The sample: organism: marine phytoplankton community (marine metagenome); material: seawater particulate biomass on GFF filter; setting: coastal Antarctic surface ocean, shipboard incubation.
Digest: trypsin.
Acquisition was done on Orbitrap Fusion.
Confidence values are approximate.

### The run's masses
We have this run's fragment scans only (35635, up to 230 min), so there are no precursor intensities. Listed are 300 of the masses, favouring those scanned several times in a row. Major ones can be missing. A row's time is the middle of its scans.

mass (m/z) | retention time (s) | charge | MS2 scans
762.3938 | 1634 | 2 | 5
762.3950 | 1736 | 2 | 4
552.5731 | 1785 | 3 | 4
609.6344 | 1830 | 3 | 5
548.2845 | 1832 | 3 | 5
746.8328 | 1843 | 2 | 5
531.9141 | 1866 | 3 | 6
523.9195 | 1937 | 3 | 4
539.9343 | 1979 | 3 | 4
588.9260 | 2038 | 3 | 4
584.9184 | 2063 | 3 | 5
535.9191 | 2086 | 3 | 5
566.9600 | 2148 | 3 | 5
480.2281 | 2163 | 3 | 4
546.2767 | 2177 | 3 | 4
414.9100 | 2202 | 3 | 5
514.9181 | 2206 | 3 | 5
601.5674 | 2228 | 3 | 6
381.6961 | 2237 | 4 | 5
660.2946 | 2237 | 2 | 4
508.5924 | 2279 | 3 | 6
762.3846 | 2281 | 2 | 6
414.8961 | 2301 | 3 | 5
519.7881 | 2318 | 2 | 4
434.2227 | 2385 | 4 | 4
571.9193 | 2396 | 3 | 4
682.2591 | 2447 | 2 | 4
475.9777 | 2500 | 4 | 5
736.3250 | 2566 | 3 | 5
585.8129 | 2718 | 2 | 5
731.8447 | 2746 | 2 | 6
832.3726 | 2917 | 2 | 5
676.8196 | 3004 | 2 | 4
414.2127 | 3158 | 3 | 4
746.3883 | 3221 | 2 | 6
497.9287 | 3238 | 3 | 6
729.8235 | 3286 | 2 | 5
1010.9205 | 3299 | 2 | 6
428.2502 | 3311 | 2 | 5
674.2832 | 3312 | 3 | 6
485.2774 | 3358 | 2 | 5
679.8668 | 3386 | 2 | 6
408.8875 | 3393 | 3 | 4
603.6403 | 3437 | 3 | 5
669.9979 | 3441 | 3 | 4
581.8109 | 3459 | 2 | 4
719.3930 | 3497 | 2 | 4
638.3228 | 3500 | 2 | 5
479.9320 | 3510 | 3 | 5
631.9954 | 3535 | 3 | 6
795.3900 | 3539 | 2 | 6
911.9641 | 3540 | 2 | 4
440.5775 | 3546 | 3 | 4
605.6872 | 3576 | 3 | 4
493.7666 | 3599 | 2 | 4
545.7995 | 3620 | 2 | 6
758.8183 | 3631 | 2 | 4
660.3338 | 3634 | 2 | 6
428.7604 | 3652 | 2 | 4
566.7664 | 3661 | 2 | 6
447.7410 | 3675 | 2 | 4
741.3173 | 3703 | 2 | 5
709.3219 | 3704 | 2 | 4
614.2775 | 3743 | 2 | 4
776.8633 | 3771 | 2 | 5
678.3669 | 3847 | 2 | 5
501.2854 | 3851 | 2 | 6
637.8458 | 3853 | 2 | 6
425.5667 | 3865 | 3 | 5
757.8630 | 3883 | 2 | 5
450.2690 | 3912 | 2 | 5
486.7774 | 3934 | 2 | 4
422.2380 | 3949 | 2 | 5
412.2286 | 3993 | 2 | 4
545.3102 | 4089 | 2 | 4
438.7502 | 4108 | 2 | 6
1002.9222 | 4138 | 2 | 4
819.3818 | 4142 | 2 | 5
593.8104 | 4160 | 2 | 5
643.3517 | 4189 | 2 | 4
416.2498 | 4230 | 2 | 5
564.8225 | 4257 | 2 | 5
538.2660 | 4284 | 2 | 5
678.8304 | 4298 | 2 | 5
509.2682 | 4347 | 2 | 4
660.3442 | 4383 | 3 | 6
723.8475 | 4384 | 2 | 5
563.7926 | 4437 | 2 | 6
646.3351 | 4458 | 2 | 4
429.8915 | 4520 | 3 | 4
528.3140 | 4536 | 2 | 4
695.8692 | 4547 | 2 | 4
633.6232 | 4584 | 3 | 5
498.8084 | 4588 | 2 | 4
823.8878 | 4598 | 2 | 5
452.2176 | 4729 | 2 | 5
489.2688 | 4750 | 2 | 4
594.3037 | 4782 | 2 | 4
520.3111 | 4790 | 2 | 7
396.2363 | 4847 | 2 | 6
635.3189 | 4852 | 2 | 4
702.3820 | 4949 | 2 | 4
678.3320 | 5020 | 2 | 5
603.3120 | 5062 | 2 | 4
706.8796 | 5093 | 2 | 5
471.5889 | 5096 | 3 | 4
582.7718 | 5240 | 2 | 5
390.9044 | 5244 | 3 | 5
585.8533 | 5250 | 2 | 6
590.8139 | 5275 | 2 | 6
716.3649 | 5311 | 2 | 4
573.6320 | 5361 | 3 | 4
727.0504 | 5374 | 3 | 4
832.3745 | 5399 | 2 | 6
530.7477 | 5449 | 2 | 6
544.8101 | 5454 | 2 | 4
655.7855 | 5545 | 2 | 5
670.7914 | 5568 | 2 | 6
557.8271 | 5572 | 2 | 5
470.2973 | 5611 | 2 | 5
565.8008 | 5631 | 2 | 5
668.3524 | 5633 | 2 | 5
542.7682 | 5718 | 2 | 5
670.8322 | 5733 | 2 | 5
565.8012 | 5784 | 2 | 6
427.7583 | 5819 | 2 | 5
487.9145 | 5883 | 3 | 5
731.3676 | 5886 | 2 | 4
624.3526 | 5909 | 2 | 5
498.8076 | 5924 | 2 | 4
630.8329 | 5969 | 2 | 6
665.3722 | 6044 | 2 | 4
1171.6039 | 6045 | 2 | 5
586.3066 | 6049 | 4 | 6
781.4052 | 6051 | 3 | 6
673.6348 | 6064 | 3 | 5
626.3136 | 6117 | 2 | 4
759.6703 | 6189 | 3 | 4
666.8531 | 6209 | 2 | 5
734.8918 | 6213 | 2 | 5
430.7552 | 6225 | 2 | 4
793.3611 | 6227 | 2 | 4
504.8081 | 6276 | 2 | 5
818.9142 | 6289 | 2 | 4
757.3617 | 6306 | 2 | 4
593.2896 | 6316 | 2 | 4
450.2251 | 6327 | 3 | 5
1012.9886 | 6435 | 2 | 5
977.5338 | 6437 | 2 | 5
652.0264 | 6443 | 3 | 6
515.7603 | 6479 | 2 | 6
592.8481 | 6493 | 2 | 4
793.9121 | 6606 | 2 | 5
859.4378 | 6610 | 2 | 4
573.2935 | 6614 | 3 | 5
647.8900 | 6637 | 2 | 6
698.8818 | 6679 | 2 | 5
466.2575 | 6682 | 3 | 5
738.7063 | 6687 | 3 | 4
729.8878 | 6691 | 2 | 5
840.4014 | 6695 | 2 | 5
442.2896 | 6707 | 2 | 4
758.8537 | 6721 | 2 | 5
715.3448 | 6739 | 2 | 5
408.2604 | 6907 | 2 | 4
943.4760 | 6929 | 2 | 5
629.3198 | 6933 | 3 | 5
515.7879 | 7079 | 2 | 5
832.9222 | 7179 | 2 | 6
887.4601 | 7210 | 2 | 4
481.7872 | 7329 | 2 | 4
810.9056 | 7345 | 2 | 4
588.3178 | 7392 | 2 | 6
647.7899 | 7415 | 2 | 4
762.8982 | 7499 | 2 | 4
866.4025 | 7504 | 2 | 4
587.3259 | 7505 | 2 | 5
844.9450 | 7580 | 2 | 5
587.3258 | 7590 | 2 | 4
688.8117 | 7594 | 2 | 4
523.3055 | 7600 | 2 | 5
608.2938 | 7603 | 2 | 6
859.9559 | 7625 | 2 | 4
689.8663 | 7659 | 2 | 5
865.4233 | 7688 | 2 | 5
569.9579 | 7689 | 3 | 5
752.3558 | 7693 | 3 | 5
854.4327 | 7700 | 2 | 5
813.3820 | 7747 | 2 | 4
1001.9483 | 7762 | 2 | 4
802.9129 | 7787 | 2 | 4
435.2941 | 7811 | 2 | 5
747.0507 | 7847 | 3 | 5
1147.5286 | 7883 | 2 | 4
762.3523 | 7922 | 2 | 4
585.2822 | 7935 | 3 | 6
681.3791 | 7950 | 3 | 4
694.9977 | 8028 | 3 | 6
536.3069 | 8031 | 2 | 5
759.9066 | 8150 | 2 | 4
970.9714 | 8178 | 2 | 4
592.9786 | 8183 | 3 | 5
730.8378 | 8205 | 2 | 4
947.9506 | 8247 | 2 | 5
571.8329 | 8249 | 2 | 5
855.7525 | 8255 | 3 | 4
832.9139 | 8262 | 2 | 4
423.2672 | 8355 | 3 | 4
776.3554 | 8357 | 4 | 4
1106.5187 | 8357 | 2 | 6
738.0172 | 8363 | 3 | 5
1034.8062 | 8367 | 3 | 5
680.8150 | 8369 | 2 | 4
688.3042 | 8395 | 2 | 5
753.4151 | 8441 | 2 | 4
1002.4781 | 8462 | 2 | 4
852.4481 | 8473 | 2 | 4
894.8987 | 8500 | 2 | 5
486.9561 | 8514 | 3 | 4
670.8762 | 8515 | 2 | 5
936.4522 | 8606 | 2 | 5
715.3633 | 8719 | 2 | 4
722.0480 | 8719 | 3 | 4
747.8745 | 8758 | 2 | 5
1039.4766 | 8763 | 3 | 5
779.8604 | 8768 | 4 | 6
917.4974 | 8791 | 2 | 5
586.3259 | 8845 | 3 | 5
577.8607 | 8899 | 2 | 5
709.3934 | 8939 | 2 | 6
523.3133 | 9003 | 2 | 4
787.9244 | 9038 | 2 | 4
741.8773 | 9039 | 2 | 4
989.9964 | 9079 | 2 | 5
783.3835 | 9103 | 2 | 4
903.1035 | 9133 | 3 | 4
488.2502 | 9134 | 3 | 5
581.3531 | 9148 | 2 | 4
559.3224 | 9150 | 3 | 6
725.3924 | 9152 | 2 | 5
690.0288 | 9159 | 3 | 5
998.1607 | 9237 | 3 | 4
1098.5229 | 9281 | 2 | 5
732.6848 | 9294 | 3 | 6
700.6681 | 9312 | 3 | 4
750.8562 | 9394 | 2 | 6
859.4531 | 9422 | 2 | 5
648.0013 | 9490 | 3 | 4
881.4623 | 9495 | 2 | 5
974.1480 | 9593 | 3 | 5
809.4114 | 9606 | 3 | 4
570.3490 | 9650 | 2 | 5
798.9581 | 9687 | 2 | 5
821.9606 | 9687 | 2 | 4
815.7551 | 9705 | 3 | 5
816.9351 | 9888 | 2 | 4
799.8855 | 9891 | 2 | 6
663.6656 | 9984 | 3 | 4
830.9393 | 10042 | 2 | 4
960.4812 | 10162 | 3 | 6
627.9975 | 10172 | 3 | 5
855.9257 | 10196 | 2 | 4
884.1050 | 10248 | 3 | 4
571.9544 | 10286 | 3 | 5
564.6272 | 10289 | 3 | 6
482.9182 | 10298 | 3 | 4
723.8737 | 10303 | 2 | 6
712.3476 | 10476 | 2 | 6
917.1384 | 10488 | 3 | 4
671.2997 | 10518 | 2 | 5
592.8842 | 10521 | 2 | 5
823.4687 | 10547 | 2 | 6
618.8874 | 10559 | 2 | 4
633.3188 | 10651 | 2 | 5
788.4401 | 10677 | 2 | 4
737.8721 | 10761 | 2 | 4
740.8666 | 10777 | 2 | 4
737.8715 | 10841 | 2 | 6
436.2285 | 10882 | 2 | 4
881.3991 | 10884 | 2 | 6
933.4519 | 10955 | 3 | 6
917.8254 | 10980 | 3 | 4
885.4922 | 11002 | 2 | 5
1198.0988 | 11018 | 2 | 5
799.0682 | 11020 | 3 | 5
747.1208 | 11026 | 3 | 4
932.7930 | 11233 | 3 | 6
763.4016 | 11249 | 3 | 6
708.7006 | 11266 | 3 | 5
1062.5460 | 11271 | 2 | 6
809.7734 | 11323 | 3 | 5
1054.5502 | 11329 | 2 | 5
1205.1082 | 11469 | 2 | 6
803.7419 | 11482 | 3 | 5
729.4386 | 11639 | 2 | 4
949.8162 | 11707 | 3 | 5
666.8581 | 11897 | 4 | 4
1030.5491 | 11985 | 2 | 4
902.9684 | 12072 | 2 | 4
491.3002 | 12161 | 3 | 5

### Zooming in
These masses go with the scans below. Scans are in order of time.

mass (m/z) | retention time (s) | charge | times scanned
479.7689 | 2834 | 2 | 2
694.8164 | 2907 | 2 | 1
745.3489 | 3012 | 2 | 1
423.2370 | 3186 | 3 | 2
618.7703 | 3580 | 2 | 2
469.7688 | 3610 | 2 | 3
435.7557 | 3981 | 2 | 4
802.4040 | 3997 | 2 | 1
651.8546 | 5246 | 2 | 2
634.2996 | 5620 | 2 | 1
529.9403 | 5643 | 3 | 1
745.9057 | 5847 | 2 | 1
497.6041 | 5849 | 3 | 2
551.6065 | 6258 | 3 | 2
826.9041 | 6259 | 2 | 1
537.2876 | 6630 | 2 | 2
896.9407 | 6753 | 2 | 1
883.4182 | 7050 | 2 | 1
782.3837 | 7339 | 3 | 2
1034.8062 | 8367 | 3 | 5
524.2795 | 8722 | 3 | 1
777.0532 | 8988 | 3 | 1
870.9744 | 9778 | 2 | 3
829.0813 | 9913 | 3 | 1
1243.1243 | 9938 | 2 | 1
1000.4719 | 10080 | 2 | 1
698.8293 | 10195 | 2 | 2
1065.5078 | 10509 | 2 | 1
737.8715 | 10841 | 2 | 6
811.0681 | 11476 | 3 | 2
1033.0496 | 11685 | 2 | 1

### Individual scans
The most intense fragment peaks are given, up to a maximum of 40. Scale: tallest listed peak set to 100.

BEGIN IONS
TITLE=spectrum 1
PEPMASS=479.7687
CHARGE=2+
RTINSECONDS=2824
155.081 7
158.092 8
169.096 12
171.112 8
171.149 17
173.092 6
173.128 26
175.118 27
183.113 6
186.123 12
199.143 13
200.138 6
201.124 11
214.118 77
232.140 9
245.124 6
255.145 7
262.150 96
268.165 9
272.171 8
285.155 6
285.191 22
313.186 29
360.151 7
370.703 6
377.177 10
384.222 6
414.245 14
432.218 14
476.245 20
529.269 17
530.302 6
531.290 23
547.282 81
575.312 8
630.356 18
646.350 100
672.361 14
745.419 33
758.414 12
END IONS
Interpreted peaks:
* 175.118 = y1+ +R
* 262.150 = y2+ +S
* 377.177 = y3+ +D
* 476.245 = y4+ +V
* 547.282 = y5+ +A
* 646.350 = y6+ +V
* 745.419 = y7+ +V
* 214.118 = b3+ +GGV
* 313.186 = b4+ +V
* 158.092 = y1-NH3+
* 245.124 = y2-NH3+
* 360.151 = y3-NH3+
* 529.269 = y5-H2O+
* 186.123 = a3+
* 285.191 = a4+
* 171.112 = internal VA
* 171.149 = internal VV-CO
* 199.143 = internal VV
ID: GGVVVAVDSR
Posterior probability: 0.99

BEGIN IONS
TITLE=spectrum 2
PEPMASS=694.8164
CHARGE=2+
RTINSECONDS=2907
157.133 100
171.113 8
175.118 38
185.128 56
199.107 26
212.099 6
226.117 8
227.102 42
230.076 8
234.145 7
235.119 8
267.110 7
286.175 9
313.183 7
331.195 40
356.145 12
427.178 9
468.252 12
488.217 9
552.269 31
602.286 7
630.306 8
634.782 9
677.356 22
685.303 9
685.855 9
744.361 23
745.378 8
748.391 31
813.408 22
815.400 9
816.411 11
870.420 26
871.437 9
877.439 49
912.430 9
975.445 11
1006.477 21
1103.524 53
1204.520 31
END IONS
Interpreted peaks:
* 234.145 = y2+ +SK
* 331.195 = y3+ +P
* 468.252 = y4+ +H
* 744.361 = y6+ +FE
* 815.400 = y7+ +A
* 975.445 = y8+ +C[Carbamidomethyl]
* 488.217 = y8++
* 185.128 = b2+ +AI
* 313.183 = y3-H2O+
* 157.133 = a2+
ID: AINDC[Carbamidomethyl]AFEHPSK
Posterior probability: 0.99

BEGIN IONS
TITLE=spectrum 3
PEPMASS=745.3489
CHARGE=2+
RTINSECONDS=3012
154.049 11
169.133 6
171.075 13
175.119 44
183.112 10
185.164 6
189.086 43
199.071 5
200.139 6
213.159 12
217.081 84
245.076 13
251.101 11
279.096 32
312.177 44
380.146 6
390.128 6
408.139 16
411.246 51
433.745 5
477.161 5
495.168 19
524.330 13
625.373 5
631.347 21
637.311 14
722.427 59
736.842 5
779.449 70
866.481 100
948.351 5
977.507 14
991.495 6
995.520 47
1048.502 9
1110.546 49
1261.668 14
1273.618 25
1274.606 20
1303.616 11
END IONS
Interpreted peaks: none made
ID: no reliable match

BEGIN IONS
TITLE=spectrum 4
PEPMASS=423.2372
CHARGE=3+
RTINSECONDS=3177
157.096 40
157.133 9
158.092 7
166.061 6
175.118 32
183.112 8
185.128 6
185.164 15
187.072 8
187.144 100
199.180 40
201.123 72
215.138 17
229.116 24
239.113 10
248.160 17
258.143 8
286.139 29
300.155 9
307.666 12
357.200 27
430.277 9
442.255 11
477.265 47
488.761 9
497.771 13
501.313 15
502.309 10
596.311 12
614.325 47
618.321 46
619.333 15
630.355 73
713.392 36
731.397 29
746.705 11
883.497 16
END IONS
Interpreted peaks:
* 248.160 = y2+ +TK
* 477.265 = y4+ +TQ
* 614.325 = y5+ +H
* 307.666 = y5++
* 713.392 = y6+ +V
* 357.200 = y6++
* 883.497 = y8+ +GI
* 442.255 = y8++
* 157.096 = b2+ +GV
* 596.311 = y5-H2O+
* 497.771 = y9-H2O++
* 286.139 = internal VEG
* 300.155 = internal EGI
ID: GVVEGIVHTQTK
Posterior probability: 0.99

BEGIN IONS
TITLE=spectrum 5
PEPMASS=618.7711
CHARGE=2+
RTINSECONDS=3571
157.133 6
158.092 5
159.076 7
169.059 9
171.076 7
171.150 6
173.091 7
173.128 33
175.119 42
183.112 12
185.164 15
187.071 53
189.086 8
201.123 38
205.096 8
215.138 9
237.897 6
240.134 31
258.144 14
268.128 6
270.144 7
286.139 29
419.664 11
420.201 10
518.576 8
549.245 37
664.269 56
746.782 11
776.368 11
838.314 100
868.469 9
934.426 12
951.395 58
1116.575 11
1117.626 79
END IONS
Interpreted peaks:
* 175.119 = y1+ +R
* 420.201 = y3+ +NM
* 549.245 = y4+ +E
* 838.314 = y6+ +C[Carbamidomethyl]E
* 419.664 = y6++
* 951.395 = y7+ +I
* 187.071 = b2+ +EG
* 286.139 = b3+ +V
* 158.092 = y1-NH3+
* 169.059 = b2-H2O+
* 268.128 = b3-H2O+
* 159.076 = a2+
* 258.144 = a3+
ID: EGVIC[Carbamidomethyl]EENMR
Posterior probability: 0.95

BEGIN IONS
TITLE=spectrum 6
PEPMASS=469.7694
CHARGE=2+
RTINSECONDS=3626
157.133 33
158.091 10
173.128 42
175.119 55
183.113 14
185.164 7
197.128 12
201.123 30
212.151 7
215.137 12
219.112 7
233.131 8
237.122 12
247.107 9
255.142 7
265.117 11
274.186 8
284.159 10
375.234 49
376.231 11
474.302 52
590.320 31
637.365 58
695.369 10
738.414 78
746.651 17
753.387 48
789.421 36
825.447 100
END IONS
Interpreted peaks:
* 175.119 = y1+ +R
* 375.234 = y3+ +VT
* 474.302 = y4+ +V
* 637.365 = y5+ +Y
* 738.414 = y6+ +T
* 825.447 = y7+ +S
* 201.123 = b2+ +LS
* 158.091 = y1-NH3+
* 183.113 = b2-H2O+
* 284.159 = b3-H2O+
* 173.128 = a2+
* 237.122 = internal TY-CO
* 247.107 = internal TY-H2O
* 265.117 = internal TY
ID: LSTYVVTR
Posterior probability: 0.95

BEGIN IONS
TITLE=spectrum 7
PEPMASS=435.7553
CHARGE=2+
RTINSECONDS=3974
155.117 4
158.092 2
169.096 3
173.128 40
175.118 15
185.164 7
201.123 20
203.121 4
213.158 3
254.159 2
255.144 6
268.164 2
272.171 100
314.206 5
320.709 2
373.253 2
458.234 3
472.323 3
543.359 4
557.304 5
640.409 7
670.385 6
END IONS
Interpreted peaks:
* 175.118 = y1+ +R
* 272.171 = y2+ +P
* 458.234 = y4+ +AD
* 557.304 = y5+ +V
* 670.385 = y6+ +I
* 201.123 = b2+ +SL
* 314.206 = b3+ +I
* 158.092 = y1-NH3+
* 254.159 = y2-H2O+
* 255.144 = y2-NH3+
* 173.128 = a2+
* 185.164 = internal IV-CO
* 213.158 = internal IV
ID: SLIVADPR
Posterior probability: 0.99

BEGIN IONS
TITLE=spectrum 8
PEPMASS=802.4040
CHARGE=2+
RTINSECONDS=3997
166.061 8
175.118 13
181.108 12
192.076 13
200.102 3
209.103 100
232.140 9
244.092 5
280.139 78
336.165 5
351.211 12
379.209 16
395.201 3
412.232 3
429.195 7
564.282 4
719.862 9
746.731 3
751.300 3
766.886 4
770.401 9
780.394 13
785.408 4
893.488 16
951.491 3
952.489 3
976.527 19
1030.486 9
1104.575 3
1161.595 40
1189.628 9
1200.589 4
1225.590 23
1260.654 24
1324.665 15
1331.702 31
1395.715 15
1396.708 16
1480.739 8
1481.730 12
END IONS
Interpreted peaks:
* 175.118 = y1+ +R
* 232.140 = y2+ +G
* 395.201 = y3+ +Y
* 780.394 = y7+
* 893.488 = y8+ +L
* 1225.590 = y11+ +GQM[Oxidation]
* 1324.665 = y12+ +V
* 1395.715 = y13+ +A
* 766.886 = y14++ +H
* 209.103 = b2+ +AH
* 280.139 = b3+ +A
* 379.209 = b4+ +V
* 564.282 = b6+ +GQ
* 1104.575 = y10-CH4SO+
* 1161.595 = y11-CH4SO+
* 1331.702 = y13-CH4SO+
* 181.108 = a2+
* 351.211 = a4+
* 770.401 = precursor-CH4SO++
* 1396.708 = y13+ isotope
ID: AHAVGQM[Oxidation]LGNTLYGR
Posterior probability: 0.99

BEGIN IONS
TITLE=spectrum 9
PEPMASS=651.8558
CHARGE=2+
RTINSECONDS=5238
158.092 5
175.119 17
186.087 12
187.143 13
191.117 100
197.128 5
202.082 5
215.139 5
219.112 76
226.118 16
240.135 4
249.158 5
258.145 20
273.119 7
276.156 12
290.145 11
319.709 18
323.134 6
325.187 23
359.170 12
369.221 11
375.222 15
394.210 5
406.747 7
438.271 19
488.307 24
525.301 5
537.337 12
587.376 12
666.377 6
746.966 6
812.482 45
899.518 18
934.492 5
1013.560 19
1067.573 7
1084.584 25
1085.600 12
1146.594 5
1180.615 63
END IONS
Interpreted peaks:
* 276.156 = y2+ +EK
* 375.222 = y3+ +V
* 488.307 = y4+ +L
* 587.376 = y5+ +V
* 812.482 = y7+ +PQ
* 406.747 = y7++
* 899.518 = y8+ +S
* 1013.560 = y9+ +N
* 1084.584 = y10+ +A
* 219.112 = b2+ +AF
* 290.145 = b3+ +A
* 258.145 = y2-H2O+
* 1067.573 = y10-NH3+
* 191.117 = a2+
* 158.092 = internal AN-CO
* 186.087 = internal AN
* 202.082 = internal NS
* 226.118 = internal PQ
* 273.119 = internal ANS
* 325.187 = internal PQV
* 438.271 = internal PQVL
* 537.337 = internal PQVLV
* 666.377 = internal PQVLVE
ID: AFANSPQVLVEK
Posterior probability: 0.99

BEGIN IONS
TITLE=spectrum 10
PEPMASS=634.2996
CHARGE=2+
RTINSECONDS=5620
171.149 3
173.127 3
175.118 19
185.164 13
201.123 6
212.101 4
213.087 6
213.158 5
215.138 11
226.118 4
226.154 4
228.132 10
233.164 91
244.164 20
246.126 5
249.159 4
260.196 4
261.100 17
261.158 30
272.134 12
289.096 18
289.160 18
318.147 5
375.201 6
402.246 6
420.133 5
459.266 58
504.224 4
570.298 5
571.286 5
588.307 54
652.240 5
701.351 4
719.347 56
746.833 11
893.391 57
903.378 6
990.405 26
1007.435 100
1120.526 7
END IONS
Interpreted peaks:
* 175.118 = y1+ +R
* 289.160 = y2+ +N
* 402.246 = y3+ +I
* 459.266 = y4+ +G
* 588.307 = y5+ +E
* 719.347 = y6+ +M
* 893.391 = y7+ +C[Propionamide]
* 1007.435 = y8+ +N
* 504.224 = y8++
* 1120.526 = y9+ +L
* 261.158 = b2+ +FL
* 375.201 = b3+ +N
* 272.134 = y2-NH3+
* 570.298 = y5-H2O+
* 571.286 = y5-NH3+
* 990.405 = y8-NH3+
* 233.164 = a2+
* 228.132 = internal LN
* 261.100 = internal NC[Propionamide]-CO
* 289.096 = internal NC[Propionamide]
* 420.133 = internal NC[Propionamide]M
ID: FLNC[Propionamide]MEGINR
Posterior probability: 0.90

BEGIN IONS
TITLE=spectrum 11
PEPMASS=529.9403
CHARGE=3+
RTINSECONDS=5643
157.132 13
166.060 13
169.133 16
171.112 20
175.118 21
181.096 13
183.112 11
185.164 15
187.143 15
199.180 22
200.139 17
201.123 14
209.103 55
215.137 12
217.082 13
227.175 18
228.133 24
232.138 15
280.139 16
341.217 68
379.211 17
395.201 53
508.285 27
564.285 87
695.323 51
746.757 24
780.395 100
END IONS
Compared with scan 8, the neutral mass is about 15.99 Da lighter. Recurring here: scan 8's b2+, b3+, b4+, b6+, y1+, y2+, y3+ and y7+.
Interpreted peaks:
* 175.118 = y1+ +R
* 232.138 = y2+ +G
* 395.201 = y3+ +Y
* 508.285 = y4+ +L
* 780.395 = y7+ +GNT
* 209.103 = b2+ +AH
* 280.139 = b3+ +A
* 379.211 = b4+ +V
* 564.285 = b6+ +GQ
* 695.323 = b7+ +M
* 171.112 = internal AV
* 187.143 = internal TL-CO
* 215.137 = internal TL
* 228.133 = internal AVG
ID: AHAVGQMLGNTLYGR
Posterior probability: 0.99

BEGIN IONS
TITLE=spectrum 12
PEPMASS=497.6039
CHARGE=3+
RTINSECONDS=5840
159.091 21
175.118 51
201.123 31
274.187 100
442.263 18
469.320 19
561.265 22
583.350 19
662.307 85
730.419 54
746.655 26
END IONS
Interpreted peaks:
* 175.118 = y1+ +R
* 274.187 = y2+ +V
* 561.265 = y5+ +GDD
* 662.307 = y6+ +T
* 469.320 = b5+
* 583.350 = b6+ +N
* 730.419 = b7+ +F
* 201.123 = internal VT
ID: KGVAINFVTGDDVR
Posterior probability: 0.99

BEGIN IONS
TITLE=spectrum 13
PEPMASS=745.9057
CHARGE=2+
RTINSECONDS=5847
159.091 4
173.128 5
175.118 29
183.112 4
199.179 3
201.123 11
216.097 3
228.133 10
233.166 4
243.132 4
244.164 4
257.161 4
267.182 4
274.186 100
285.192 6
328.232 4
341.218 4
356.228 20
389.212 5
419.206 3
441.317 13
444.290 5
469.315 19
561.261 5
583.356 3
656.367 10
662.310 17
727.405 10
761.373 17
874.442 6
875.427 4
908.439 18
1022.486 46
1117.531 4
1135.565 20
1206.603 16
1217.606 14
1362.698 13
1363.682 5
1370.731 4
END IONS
Same neutral mass as scan 12, at another charge and at about the same time. Shared peaks include scan 12's b5+, b6+, y1+, y2+, y5+ and y6+.
Interpreted peaks:
* 175.118 = y1+ +R
* 274.186 = y2+ +V
* 389.212 = y3+ +D
* 561.261 = y5+ +GD
* 662.310 = y6+ +T
* 761.373 = y7+ +V
* 908.439 = y8+ +F
* 1022.486 = y9+ +N
* 1135.565 = y10+ +I
* 1206.603 = y11+ +A
* 1362.698 = y13+ +GV
* 285.192 = b3+ +KGV
* 356.228 = b4+ +A
* 469.315 = b5+ +I
* 583.356 = b6+ +N
* 1217.606 = b12+
* 257.161 = y2-NH3+
* 267.182 = b3-H2O+
* 328.232 = a4+
* 441.317 = a5+
* 173.128 = internal VT-CO
* 183.112 = internal VT-H2O
* 201.123 = internal VT
* 228.133 = internal IN
* 341.218 = internal GVAI
ID: KGVAINFVTGDDVR
Posterior probability: 0.90

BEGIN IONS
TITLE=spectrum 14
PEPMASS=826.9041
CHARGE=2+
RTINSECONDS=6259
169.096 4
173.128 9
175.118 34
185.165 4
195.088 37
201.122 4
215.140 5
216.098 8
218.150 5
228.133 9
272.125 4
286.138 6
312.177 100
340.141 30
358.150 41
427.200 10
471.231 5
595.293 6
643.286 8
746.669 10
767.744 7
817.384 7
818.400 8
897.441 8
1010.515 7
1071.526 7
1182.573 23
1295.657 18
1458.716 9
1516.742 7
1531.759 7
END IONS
Interpreted peaks:
* 175.118 = y1+ +R
* 312.177 = y2+ +H
* 427.200 = y3+ +D
* 897.441 = y7+
* 1010.515 = y8+ +L
* 1182.573 = y10+ +GD
* 1295.657 = y11+ +I
* 1458.716 = y12+ +Y
* 195.088 = b2+ +HG
* 358.150 = b3+ +Y
* 471.231 = b4+ +I
* 643.286 = b6+ +GD
* 340.141 = b3-H2O+
* 286.138 = internal IGD
ID: HGYIGDLEIIDDHR
Posterior probability: 0.99

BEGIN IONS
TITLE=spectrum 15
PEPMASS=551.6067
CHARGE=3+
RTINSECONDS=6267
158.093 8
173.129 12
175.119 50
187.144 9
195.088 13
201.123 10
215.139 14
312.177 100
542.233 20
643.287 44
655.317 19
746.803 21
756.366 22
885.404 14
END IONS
Same neutral mass as scan 14, in a different charge state and at about the same time. Shared peaks include that scan's b2+, b6+, y1+ and y2+.
Interpreted peaks:
* 175.119 = y1+ +R
* 312.177 = y2+ +H
* 542.233 = y4+ +DD
* 655.317 = y5+ +I
* 195.088 = b2+ +HG
* 643.287 = b6+
* 756.366 = b7+ +L
* 885.404 = b8+ +E
* 158.093 = y1-NH3+
ID: HGYIGDLEIIDDHR
Posterior probability: 0.99

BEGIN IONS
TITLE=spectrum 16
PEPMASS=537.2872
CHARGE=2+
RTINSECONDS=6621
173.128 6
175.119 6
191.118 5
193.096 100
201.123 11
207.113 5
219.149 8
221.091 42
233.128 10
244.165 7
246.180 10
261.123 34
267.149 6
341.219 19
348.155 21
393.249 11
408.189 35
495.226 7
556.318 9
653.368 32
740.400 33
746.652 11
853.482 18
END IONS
Interpreted peaks:
* 246.180 = y2+ +VK
* 393.249 = y3+ +F
* 556.318 = y4+ +Y
* 653.368 = y5+ +P
* 740.400 = y6+ +S
* 853.482 = y7+ +I
* 221.091 = b2+ +GY
* 193.096 = a2+
* 173.128 = internal IS-CO
* 201.123 = internal IS
* 233.128 = internal PY-CO
* 261.123 = internal PY
* 348.155 = internal SPY
* 408.189 = internal PYF
* 495.226 = internal SPYF
ID: GYISPYFVK
Posterior probability: 0.99

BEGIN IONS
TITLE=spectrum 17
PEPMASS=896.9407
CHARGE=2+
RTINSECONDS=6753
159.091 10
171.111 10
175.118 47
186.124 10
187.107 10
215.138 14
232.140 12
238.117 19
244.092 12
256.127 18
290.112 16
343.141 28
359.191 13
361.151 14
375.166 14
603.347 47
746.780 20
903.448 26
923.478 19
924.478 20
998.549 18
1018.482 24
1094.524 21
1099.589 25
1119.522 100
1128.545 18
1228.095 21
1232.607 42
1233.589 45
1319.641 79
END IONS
Interpreted peaks:
* 175.118 = y1+ +R
* 603.347 = y5+
* 903.448 = y8+ +QGD
* 1119.522 = y10+ +TD
* 1232.607 = y11+ +I
* 1319.641 = y12+ +S
* 361.151 = b3+ +VC[Carbamidomethyl]T
* 1018.482 = b9+
* 343.141 = b3-H2O+
* 215.138 = internal TL
* 244.092 = internal DQ
* 375.166 = internal C[Carbamidomethyl]TL
ID: VC[Carbamidomethyl]TLSITDQGDSDIIR
Posterior probability: 0.75

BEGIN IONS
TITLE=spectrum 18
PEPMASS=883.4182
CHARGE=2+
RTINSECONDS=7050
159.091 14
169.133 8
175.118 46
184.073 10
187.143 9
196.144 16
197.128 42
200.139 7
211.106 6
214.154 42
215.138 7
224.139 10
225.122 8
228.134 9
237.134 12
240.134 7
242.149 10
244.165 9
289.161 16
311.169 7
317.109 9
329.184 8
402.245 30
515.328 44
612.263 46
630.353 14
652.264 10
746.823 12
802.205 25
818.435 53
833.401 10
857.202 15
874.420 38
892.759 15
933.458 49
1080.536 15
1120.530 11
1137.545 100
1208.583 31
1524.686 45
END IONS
Interpreted peaks:
* 175.118 = y1+ +R
* 289.161 = y2+ +N
* 402.245 = y3+ +L
* 515.328 = y4+ +I
* 630.353 = y5+ +D
* 818.435 = y7+ +ST
* 933.458 = y8+ +D
* 1080.536 = y9+ +F
* 1137.545 = y10+ +G
* 1208.583 = y11+ +A
* 1524.686 = y14+ +SDN
* 242.149 = b2+ +QL
* 329.184 = b3+ +S
* 1120.530 = y10-NH3+
* 224.139 = b2-H2O+
* 225.122 = b2-NH3+
* 311.169 = b3-H2O+
* 612.263 = b6-NH3+
* 214.154 = a2+
* 874.420 = precursor-H2O++
* 200.139 = internal LN-CO
* 228.134 = internal LN
* 317.109 = internal SDN
ID: QLSDNAGFDSTDILNR
Posterior probability: 0.99

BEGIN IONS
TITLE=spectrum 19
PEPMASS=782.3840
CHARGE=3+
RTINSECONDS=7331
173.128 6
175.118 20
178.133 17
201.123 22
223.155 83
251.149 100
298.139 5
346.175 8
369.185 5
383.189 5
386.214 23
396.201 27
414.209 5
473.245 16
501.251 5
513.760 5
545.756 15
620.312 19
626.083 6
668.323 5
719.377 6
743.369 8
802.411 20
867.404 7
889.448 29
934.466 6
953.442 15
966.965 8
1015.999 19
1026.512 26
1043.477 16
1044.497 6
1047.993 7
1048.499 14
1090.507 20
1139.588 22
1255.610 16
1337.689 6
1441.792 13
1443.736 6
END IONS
Interpreted peaks:
* 175.118 = y1+ +R
* 386.214 = y3+ +PN
* 473.245 = y4+ +S
* 620.312 = y5+ +F
* 719.377 = y6+ +V
* 953.442 = y8+ +SM[Oxidation]
* 1090.507 = y9+ +H
* 545.756 = y9++
* 1047.993 = y18++
* 251.149 = b2+ +HL
* 414.209 = b3+ +Y
* 743.369 = b6+ +SLE
* 1043.477 = b9+ +AND
* 369.185 = y3-NH3+
* 889.448 = y8-CH4SO+
* 1026.512 = y9-CH4SO+
* 513.760 = y9-CH4SO++
* 1139.588 = y10-CH4SO+
* 1015.999 = y18-CH4SO++
* 396.201 = b3-H2O+
* 223.155 = a2+
* 173.128 = internal SL-CO
* 201.123 = internal SL
* 1048.499 = y18++ isotope
ID: HLYSLEANDVIHSM[Oxidation]VFSPNR
Posterior probability: 0.99

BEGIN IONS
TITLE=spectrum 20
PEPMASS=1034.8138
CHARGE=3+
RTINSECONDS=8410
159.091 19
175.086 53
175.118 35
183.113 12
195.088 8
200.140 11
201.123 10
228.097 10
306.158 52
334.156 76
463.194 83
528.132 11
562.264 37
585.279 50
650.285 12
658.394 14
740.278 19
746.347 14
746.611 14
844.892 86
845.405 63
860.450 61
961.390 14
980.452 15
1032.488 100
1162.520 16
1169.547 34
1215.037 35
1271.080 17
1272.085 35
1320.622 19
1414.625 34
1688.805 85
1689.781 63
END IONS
Interpreted peaks:
* 175.118 = y1+ +R
* 658.394 = y5+
* 860.450 = y7+ +SD
* 1032.488 = y9+ +GD
* 1169.547 = y10+ +H
* 585.279 = y10++
* 1688.805 = y15+
* 844.892 = y15++
* 980.452 = y18++ +GVD
* 1271.080 = y23++
* 1320.622 = y24++ +V
* 334.156 = b2+ +FW
* 463.194 = b3+ +E
* 562.264 = b4+ +V
* 1414.625 = b12+
* 1162.520 = y21-NH3++
* 306.158 = a2+
* 183.113 = internal IS-H2O
* 195.088 = internal HG
* 201.123 = internal IS
* 159.091 = imm(W)
ID: FWEVISDEHGVDPTGTYHGDSDLQLER
Posterior probability: 0.85

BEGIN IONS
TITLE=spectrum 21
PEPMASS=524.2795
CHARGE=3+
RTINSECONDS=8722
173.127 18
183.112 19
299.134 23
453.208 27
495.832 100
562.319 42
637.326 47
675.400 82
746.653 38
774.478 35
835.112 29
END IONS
Interpreted peaks:
* 562.319 = y5+
* 675.400 = y6+ +L
* 774.478 = y7+ +V
* 453.208 = b4+
* 637.326 = b6+ +AL
* 183.112 = b2-H2O+
* 173.127 = a2+
ID: SLHDALC[Carbamidomethyl]VLSQTVK
Posterior probability: 0.90

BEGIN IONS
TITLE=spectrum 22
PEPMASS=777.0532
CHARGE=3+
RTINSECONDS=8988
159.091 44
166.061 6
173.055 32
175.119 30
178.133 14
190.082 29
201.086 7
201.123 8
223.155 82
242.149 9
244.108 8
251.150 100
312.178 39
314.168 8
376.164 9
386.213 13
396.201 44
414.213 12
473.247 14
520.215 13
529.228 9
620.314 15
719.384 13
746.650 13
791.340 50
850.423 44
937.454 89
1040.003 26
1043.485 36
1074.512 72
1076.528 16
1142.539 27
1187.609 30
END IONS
Against scan 19, this peptide measures about 15.99 Da lighter. Recurring here: that scan's b2+, b3+, b9+, y1+, y3+, y4+, y5+ and y6+. Moved by the same mass, divided by the ion's charge: scan 19's y8+ to 937.454, y9+ to 1074.512, y18++ to 1040.003.
Interpreted peaks:
* 175.119 = y1+ +R
* 386.213 = y3+ +PN
* 473.247 = y4+ +S
* 620.314 = y5+ +F
* 719.384 = y6+ +V
* 850.423 = y7+ +M
* 937.454 = y8+ +S
* 1074.512 = y9+ +H
* 1187.609 = y10+ +I
* 1040.003 = y18++
* 251.150 = b2+ +HL
* 414.213 = b3+ +Y
* 1043.485 = b9+
* 1142.539 = b10+ +V
* 396.201 = b3-H2O+
* 223.155 = a2+
* 201.086 = internal EA
* 201.123 = internal SL
* 314.168 = internal LEA
ID: HLYSLEANDVIHSMVFSPNR
Posterior probability: 0.99

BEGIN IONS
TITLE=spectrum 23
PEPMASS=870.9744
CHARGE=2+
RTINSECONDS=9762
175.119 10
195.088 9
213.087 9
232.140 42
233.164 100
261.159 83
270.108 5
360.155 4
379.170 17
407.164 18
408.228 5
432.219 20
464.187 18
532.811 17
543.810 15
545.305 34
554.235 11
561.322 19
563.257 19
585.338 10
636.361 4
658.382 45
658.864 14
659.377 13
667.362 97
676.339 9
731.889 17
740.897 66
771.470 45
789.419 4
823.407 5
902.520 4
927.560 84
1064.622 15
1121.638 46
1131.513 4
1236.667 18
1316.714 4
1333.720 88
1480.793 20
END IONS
Interpreted peaks: none made
ID: none found

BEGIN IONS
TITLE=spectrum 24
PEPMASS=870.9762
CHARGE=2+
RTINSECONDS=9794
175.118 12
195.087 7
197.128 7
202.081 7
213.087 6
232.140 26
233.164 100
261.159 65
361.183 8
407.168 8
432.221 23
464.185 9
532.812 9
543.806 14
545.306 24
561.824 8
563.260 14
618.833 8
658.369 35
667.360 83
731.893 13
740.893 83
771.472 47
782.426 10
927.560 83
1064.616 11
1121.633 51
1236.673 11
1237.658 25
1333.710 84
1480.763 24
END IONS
Interpreted peaks: none made
ID: no confident match

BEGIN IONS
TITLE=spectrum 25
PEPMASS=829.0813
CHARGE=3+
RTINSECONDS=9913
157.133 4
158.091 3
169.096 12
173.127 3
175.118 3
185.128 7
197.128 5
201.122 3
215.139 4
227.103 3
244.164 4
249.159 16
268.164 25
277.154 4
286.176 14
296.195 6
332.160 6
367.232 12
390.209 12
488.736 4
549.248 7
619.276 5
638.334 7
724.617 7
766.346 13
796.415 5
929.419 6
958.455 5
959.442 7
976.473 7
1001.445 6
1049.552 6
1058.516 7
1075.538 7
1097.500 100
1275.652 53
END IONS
Interpreted peaks:
* 175.118 = y1+ +R
* 390.209 = y3+ +SQ
* 619.276 = y5+ +ND
* 766.346 = y6+ +F
* 929.419 = y7+ +Y
* 1097.500 = y9+ +PA
* 549.248 = y9++
* 277.154 = b2+ +YL
* 976.473 = b9+
* 1075.538 = b10+ +V
* 158.091 = y1-NH3+
* 958.455 = b9-H2O+
* 959.442 = b9-NH3+
* 1058.516 = b10-NH3+
* 249.159 = a2+
* 169.096 = internal PA
* 173.127 = internal TV-CO
* 197.128 = internal VP
* 201.122 = internal TV
* 215.139 = internal IT
* 268.164 = internal VPA
* 332.160 = internal PAY
ID: YLGETVNQAVITVPAYFNDSQR
Posterior probability: 0.90

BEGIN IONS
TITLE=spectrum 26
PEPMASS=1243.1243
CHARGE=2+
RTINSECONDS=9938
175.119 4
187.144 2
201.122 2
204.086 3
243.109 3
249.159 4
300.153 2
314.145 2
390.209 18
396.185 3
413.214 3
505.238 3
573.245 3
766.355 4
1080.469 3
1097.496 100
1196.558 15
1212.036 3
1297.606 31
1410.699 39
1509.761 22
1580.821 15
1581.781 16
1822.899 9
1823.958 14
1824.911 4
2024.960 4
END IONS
The same neutral mass as scan 25, in a different charge state and at about the same time. Recurring here: that scan's y1+, y3+, y6+ and y9+.
Interpreted peaks:
* 175.119 = y1+ +R
* 390.209 = y3+ +SQ
* 505.238 = y4+ +D
* 766.355 = y6+ +FN
* 1097.496 = y9+ +PAY
* 1196.558 = y10+ +V
* 1297.606 = y11+ +T
* 1410.699 = y12+ +I
* 1509.761 = y13+ +V
* 1580.821 = y14+ +A
* 1822.899 = y16+ +NQ
* 1080.469 = y9-NH3+
* 249.159 = a2+
* 201.122 = internal TV
* 243.109 = internal NQ
* 300.153 = internal LGE
* 314.145 = internal NQA
* 413.214 = internal VNQA
ID: YLGETVNQAVITVPAYFNDSQR
Posterior probability: 0.99

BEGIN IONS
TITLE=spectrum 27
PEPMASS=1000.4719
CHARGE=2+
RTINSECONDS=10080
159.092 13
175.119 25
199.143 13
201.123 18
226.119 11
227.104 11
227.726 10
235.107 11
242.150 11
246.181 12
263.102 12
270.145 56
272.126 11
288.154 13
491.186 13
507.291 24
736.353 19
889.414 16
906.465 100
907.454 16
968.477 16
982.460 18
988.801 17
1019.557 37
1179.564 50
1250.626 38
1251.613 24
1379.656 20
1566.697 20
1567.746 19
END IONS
Interpreted peaks:
* 246.181 = y2+ +VK
* 507.291 = y4+ +NF
* 736.353 = y6+ +ND
* 906.465 = y8+ +GL
* 1019.557 = y9+ +I
* 1179.564 = y10+ +C[Carbamidomethyl]
* 1250.626 = y11+ +A
* 1379.656 = y12+ +E
* 288.154 = b3+ +SSI
* 270.145 = b3-H2O+
* 201.123 = internal SI
* 235.107 = internal FD-CO
* 263.102 = internal FD
* 272.126 = internal AEA
* 491.186 = internal NDNF
ID: SSIFDAEAC[Carbamidomethyl]IGLNDNFVK
Posterior probability: 0.99

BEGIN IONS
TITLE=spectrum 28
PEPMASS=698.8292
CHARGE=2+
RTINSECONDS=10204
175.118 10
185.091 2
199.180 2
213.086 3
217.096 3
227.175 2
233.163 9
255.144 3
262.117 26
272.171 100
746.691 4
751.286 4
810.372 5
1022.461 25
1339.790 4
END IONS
Interpreted peaks:
* 175.118 = y1+ +R
* 272.171 = y2+ +P
* 810.372 = y6+
* 1022.461 = y8+ +PD
* 262.117 = b3+ +GGF
* 255.144 = y2-NH3+
* 185.091 = internal PD-CO
* 213.086 = internal PD
* 751.286 = internal PDFEFD
ID: GGFIPDFEFDPR
Posterior probability: 0.90

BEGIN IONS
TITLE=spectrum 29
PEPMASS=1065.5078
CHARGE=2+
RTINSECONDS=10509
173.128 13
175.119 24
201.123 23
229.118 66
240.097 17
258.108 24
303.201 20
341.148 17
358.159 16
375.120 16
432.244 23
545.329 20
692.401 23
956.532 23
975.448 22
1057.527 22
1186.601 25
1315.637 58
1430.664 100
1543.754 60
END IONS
Interpreted peaks:
* 303.201 = y3+ +GVK
* 432.244 = y4+ +E
* 545.329 = y5+ +L
* 692.401 = y6+ +F
* 1186.601 = y10+
* 1315.637 = y11+ +E
* 1430.664 = y12+ +D
* 1543.754 = y13+ +L
* 229.118 = b2+ +VE
* 358.159 = b3+ +E
* 201.123 = a2+
* 240.097 = internal EQ-H2O
* 258.108 = internal EQ
ID: VEEQTLDEETYTFLEGVK
Posterior probability: 0.99

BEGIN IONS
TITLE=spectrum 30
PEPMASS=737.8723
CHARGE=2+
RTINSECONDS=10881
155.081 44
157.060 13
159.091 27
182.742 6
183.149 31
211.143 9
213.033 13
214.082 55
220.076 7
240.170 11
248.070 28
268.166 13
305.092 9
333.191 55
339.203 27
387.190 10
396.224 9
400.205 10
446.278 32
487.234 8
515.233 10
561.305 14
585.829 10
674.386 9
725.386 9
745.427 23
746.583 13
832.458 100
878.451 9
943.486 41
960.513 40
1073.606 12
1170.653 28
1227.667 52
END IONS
Interpreted peaks:
* 333.191 = y2+ +WK
* 446.278 = y3+ +L
* 561.305 = y4+ +D
* 674.386 = y5+ +L
* 745.427 = y6+ +A
* 832.458 = y7+ +S
* 960.513 = y8+ +Q
* 1073.606 = y9+ +L
* 1170.653 = y10+ +P
* 585.829 = y10++
* 1227.667 = y11+ +G
* 248.070 = b2+ +SC[Carbamidomethyl]
* 305.092 = b3+ +G
* 515.233 = b5+ +PL
* 943.486 = y8-NH3+
* 220.076 = a2+
* 487.234 = a5+
* 155.081 = internal GP
* 183.149 = internal PL-CO
* 211.143 = internal PL
* 268.166 = internal GPL
* 339.203 = internal PLQ
* 387.190 = internal SALD
* 396.224 = internal GPLQ
* 159.091 = imm(W)
ID: SC[Carbamidomethyl]GPLQSALDLWK
Posterior probability: 0.75

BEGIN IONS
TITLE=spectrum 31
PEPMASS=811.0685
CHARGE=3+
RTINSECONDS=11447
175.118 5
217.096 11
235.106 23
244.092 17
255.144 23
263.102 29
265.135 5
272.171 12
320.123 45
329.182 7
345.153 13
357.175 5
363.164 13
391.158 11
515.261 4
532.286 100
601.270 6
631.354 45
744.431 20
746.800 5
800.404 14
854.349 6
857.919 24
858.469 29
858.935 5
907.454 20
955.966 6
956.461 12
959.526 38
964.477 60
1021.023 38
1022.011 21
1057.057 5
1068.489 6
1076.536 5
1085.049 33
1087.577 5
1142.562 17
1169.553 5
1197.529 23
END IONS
Interpreted peaks:
* 175.118 = y1+ +R
* 272.171 = y2+ +P
* 532.286 = y4+ +PY
* 631.354 = y5+ +V
* 744.431 = y6+ +L
* 858.469 = y7+ +N
* 959.526 = y8+ +T
* 1087.577 = y9+ +Q
* 857.919 = y14++
* 907.454 = y15++ +V
* 964.477 = y16++ +N
* 1021.023 = y17++ +I
* 1085.049 = y19++ +GA
* 1142.562 = y20++ +D
* 263.102 = b2+ +FD
* 320.123 = b3+ +G
* 391.158 = b4+ +A
* 854.349 = b8+
* 1068.489 = b10+ +IT
* 1197.529 = b11+ +E
* 255.144 = y2-NH3+
* 515.261 = y4-NH3+
* 955.966 = y16-NH3++
* 1076.536 = y19-NH3++
* 601.270 = b6-NH3+
* 235.106 = a2+
* 363.164 = a4+
* 244.092 = internal DGA
* 329.182 = internal TNL
* 357.175 = internal DGAI
* 956.461 = y16-NH3++ isotope
ID: FDGAINVDITEFQTNLVPYPR with a sodium ion in place of a proton (+21.982 Da); the site is not settled
Posterior probability: 0.30
Other possibilities: FDGALNVDLTEFQTNLVPYPR plus a sodium ion in place of a proton (+21.982 Da), site not determined [0.30]; FDGALNVDITEFQTNLVPYPR with a sodium ion in place of a proton (+21.982 Da) (unlocalised) [0.30]
The I/L forms fit the peaks equally well.

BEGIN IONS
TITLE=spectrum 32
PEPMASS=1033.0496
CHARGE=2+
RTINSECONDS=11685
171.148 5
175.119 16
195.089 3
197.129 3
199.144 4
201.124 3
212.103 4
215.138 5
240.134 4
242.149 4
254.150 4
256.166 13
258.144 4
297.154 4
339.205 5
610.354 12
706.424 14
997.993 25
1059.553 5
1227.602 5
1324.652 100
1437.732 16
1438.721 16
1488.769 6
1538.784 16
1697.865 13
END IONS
Interpreted peaks:
* 175.119 = y1+ +R
* 706.424 = y6+
* 1227.602 = y10+
* 1324.652 = y11+ +P
* 1437.732 = y12+ +L
* 1538.784 = y13+ +T
* 199.144 = b2+ +VV
* 256.166 = b3+ +G
* 610.354 = b7-H2O+
* 171.148 = a2+
* 197.129 = internal TL-H2O
* 201.124 = internal LS
* 212.103 = internal PN
* 215.138 = internal TL
* 240.134 = internal GLS-H2O
* 258.144 = internal GLS
ID: VVGLSATLPNYEDVATFLR
Posterior probability: 0.90

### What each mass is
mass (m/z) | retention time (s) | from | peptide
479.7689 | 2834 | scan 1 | GGVVVAVDSR
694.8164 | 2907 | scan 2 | AINDC[Carbamidomethyl]AFEHPSK
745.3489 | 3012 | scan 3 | unknown
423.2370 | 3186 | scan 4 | GVVEGIVHTQTK
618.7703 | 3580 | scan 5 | EGVIC[Carbamidomethyl]EENMR
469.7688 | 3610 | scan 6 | LSTYVVTR
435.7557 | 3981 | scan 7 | SLIVADPR
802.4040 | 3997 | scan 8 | AHAVGQM[Oxidation]LGNTLYGR
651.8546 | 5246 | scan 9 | AFANSPQVLVEK
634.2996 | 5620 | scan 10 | FLNC[Propionamide]MEGINR
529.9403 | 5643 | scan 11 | AHAVGQMLGNTLYGR
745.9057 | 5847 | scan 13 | KGVAINFVTGDDVR
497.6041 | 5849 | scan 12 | KGVAINFVTGDDVR
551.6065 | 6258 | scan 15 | HGYIGDLEIIDDHR
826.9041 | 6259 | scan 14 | HGYIGDLEIIDDHR
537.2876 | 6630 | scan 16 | GYISPYFVK
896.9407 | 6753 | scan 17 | VC[Carbamidomethyl]TLSITDQGDSDIIR (uncertain)
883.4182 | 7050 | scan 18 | QLSDNAGFDSTDILNR
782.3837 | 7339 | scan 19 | HLYSLEANDVIHSM[Oxidation]VFSPNR
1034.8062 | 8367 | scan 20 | FWEVISDEHGVDPTGTYHGDSDLQLER
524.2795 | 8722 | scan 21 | SLHDALC[Carbamidomethyl]VLSQTVK
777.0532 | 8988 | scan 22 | HLYSLEANDVIHSMVFSPNR
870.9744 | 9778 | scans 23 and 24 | unknown
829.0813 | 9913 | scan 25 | YLGETVNQAVITVPAYFNDSQR
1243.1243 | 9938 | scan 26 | YLGETVNQAVITVPAYFNDSQR
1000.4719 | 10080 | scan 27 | SSIFDAEAC[Carbamidomethyl]IGLNDNFVK
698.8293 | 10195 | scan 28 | GGFIPDFEFDPR
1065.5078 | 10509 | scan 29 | VEEQTLDEETYTFLEGVK
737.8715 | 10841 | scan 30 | SC[Carbamidomethyl]GPLQSALDLWK (uncertain)
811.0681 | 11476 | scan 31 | FDGAINVDITEFQTNLVPYPR + a sodium ion in place of a proton (+21.982 Da) (site open) (I or L uncertain)
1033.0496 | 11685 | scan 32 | VVGLSATLPNYEDVATFLR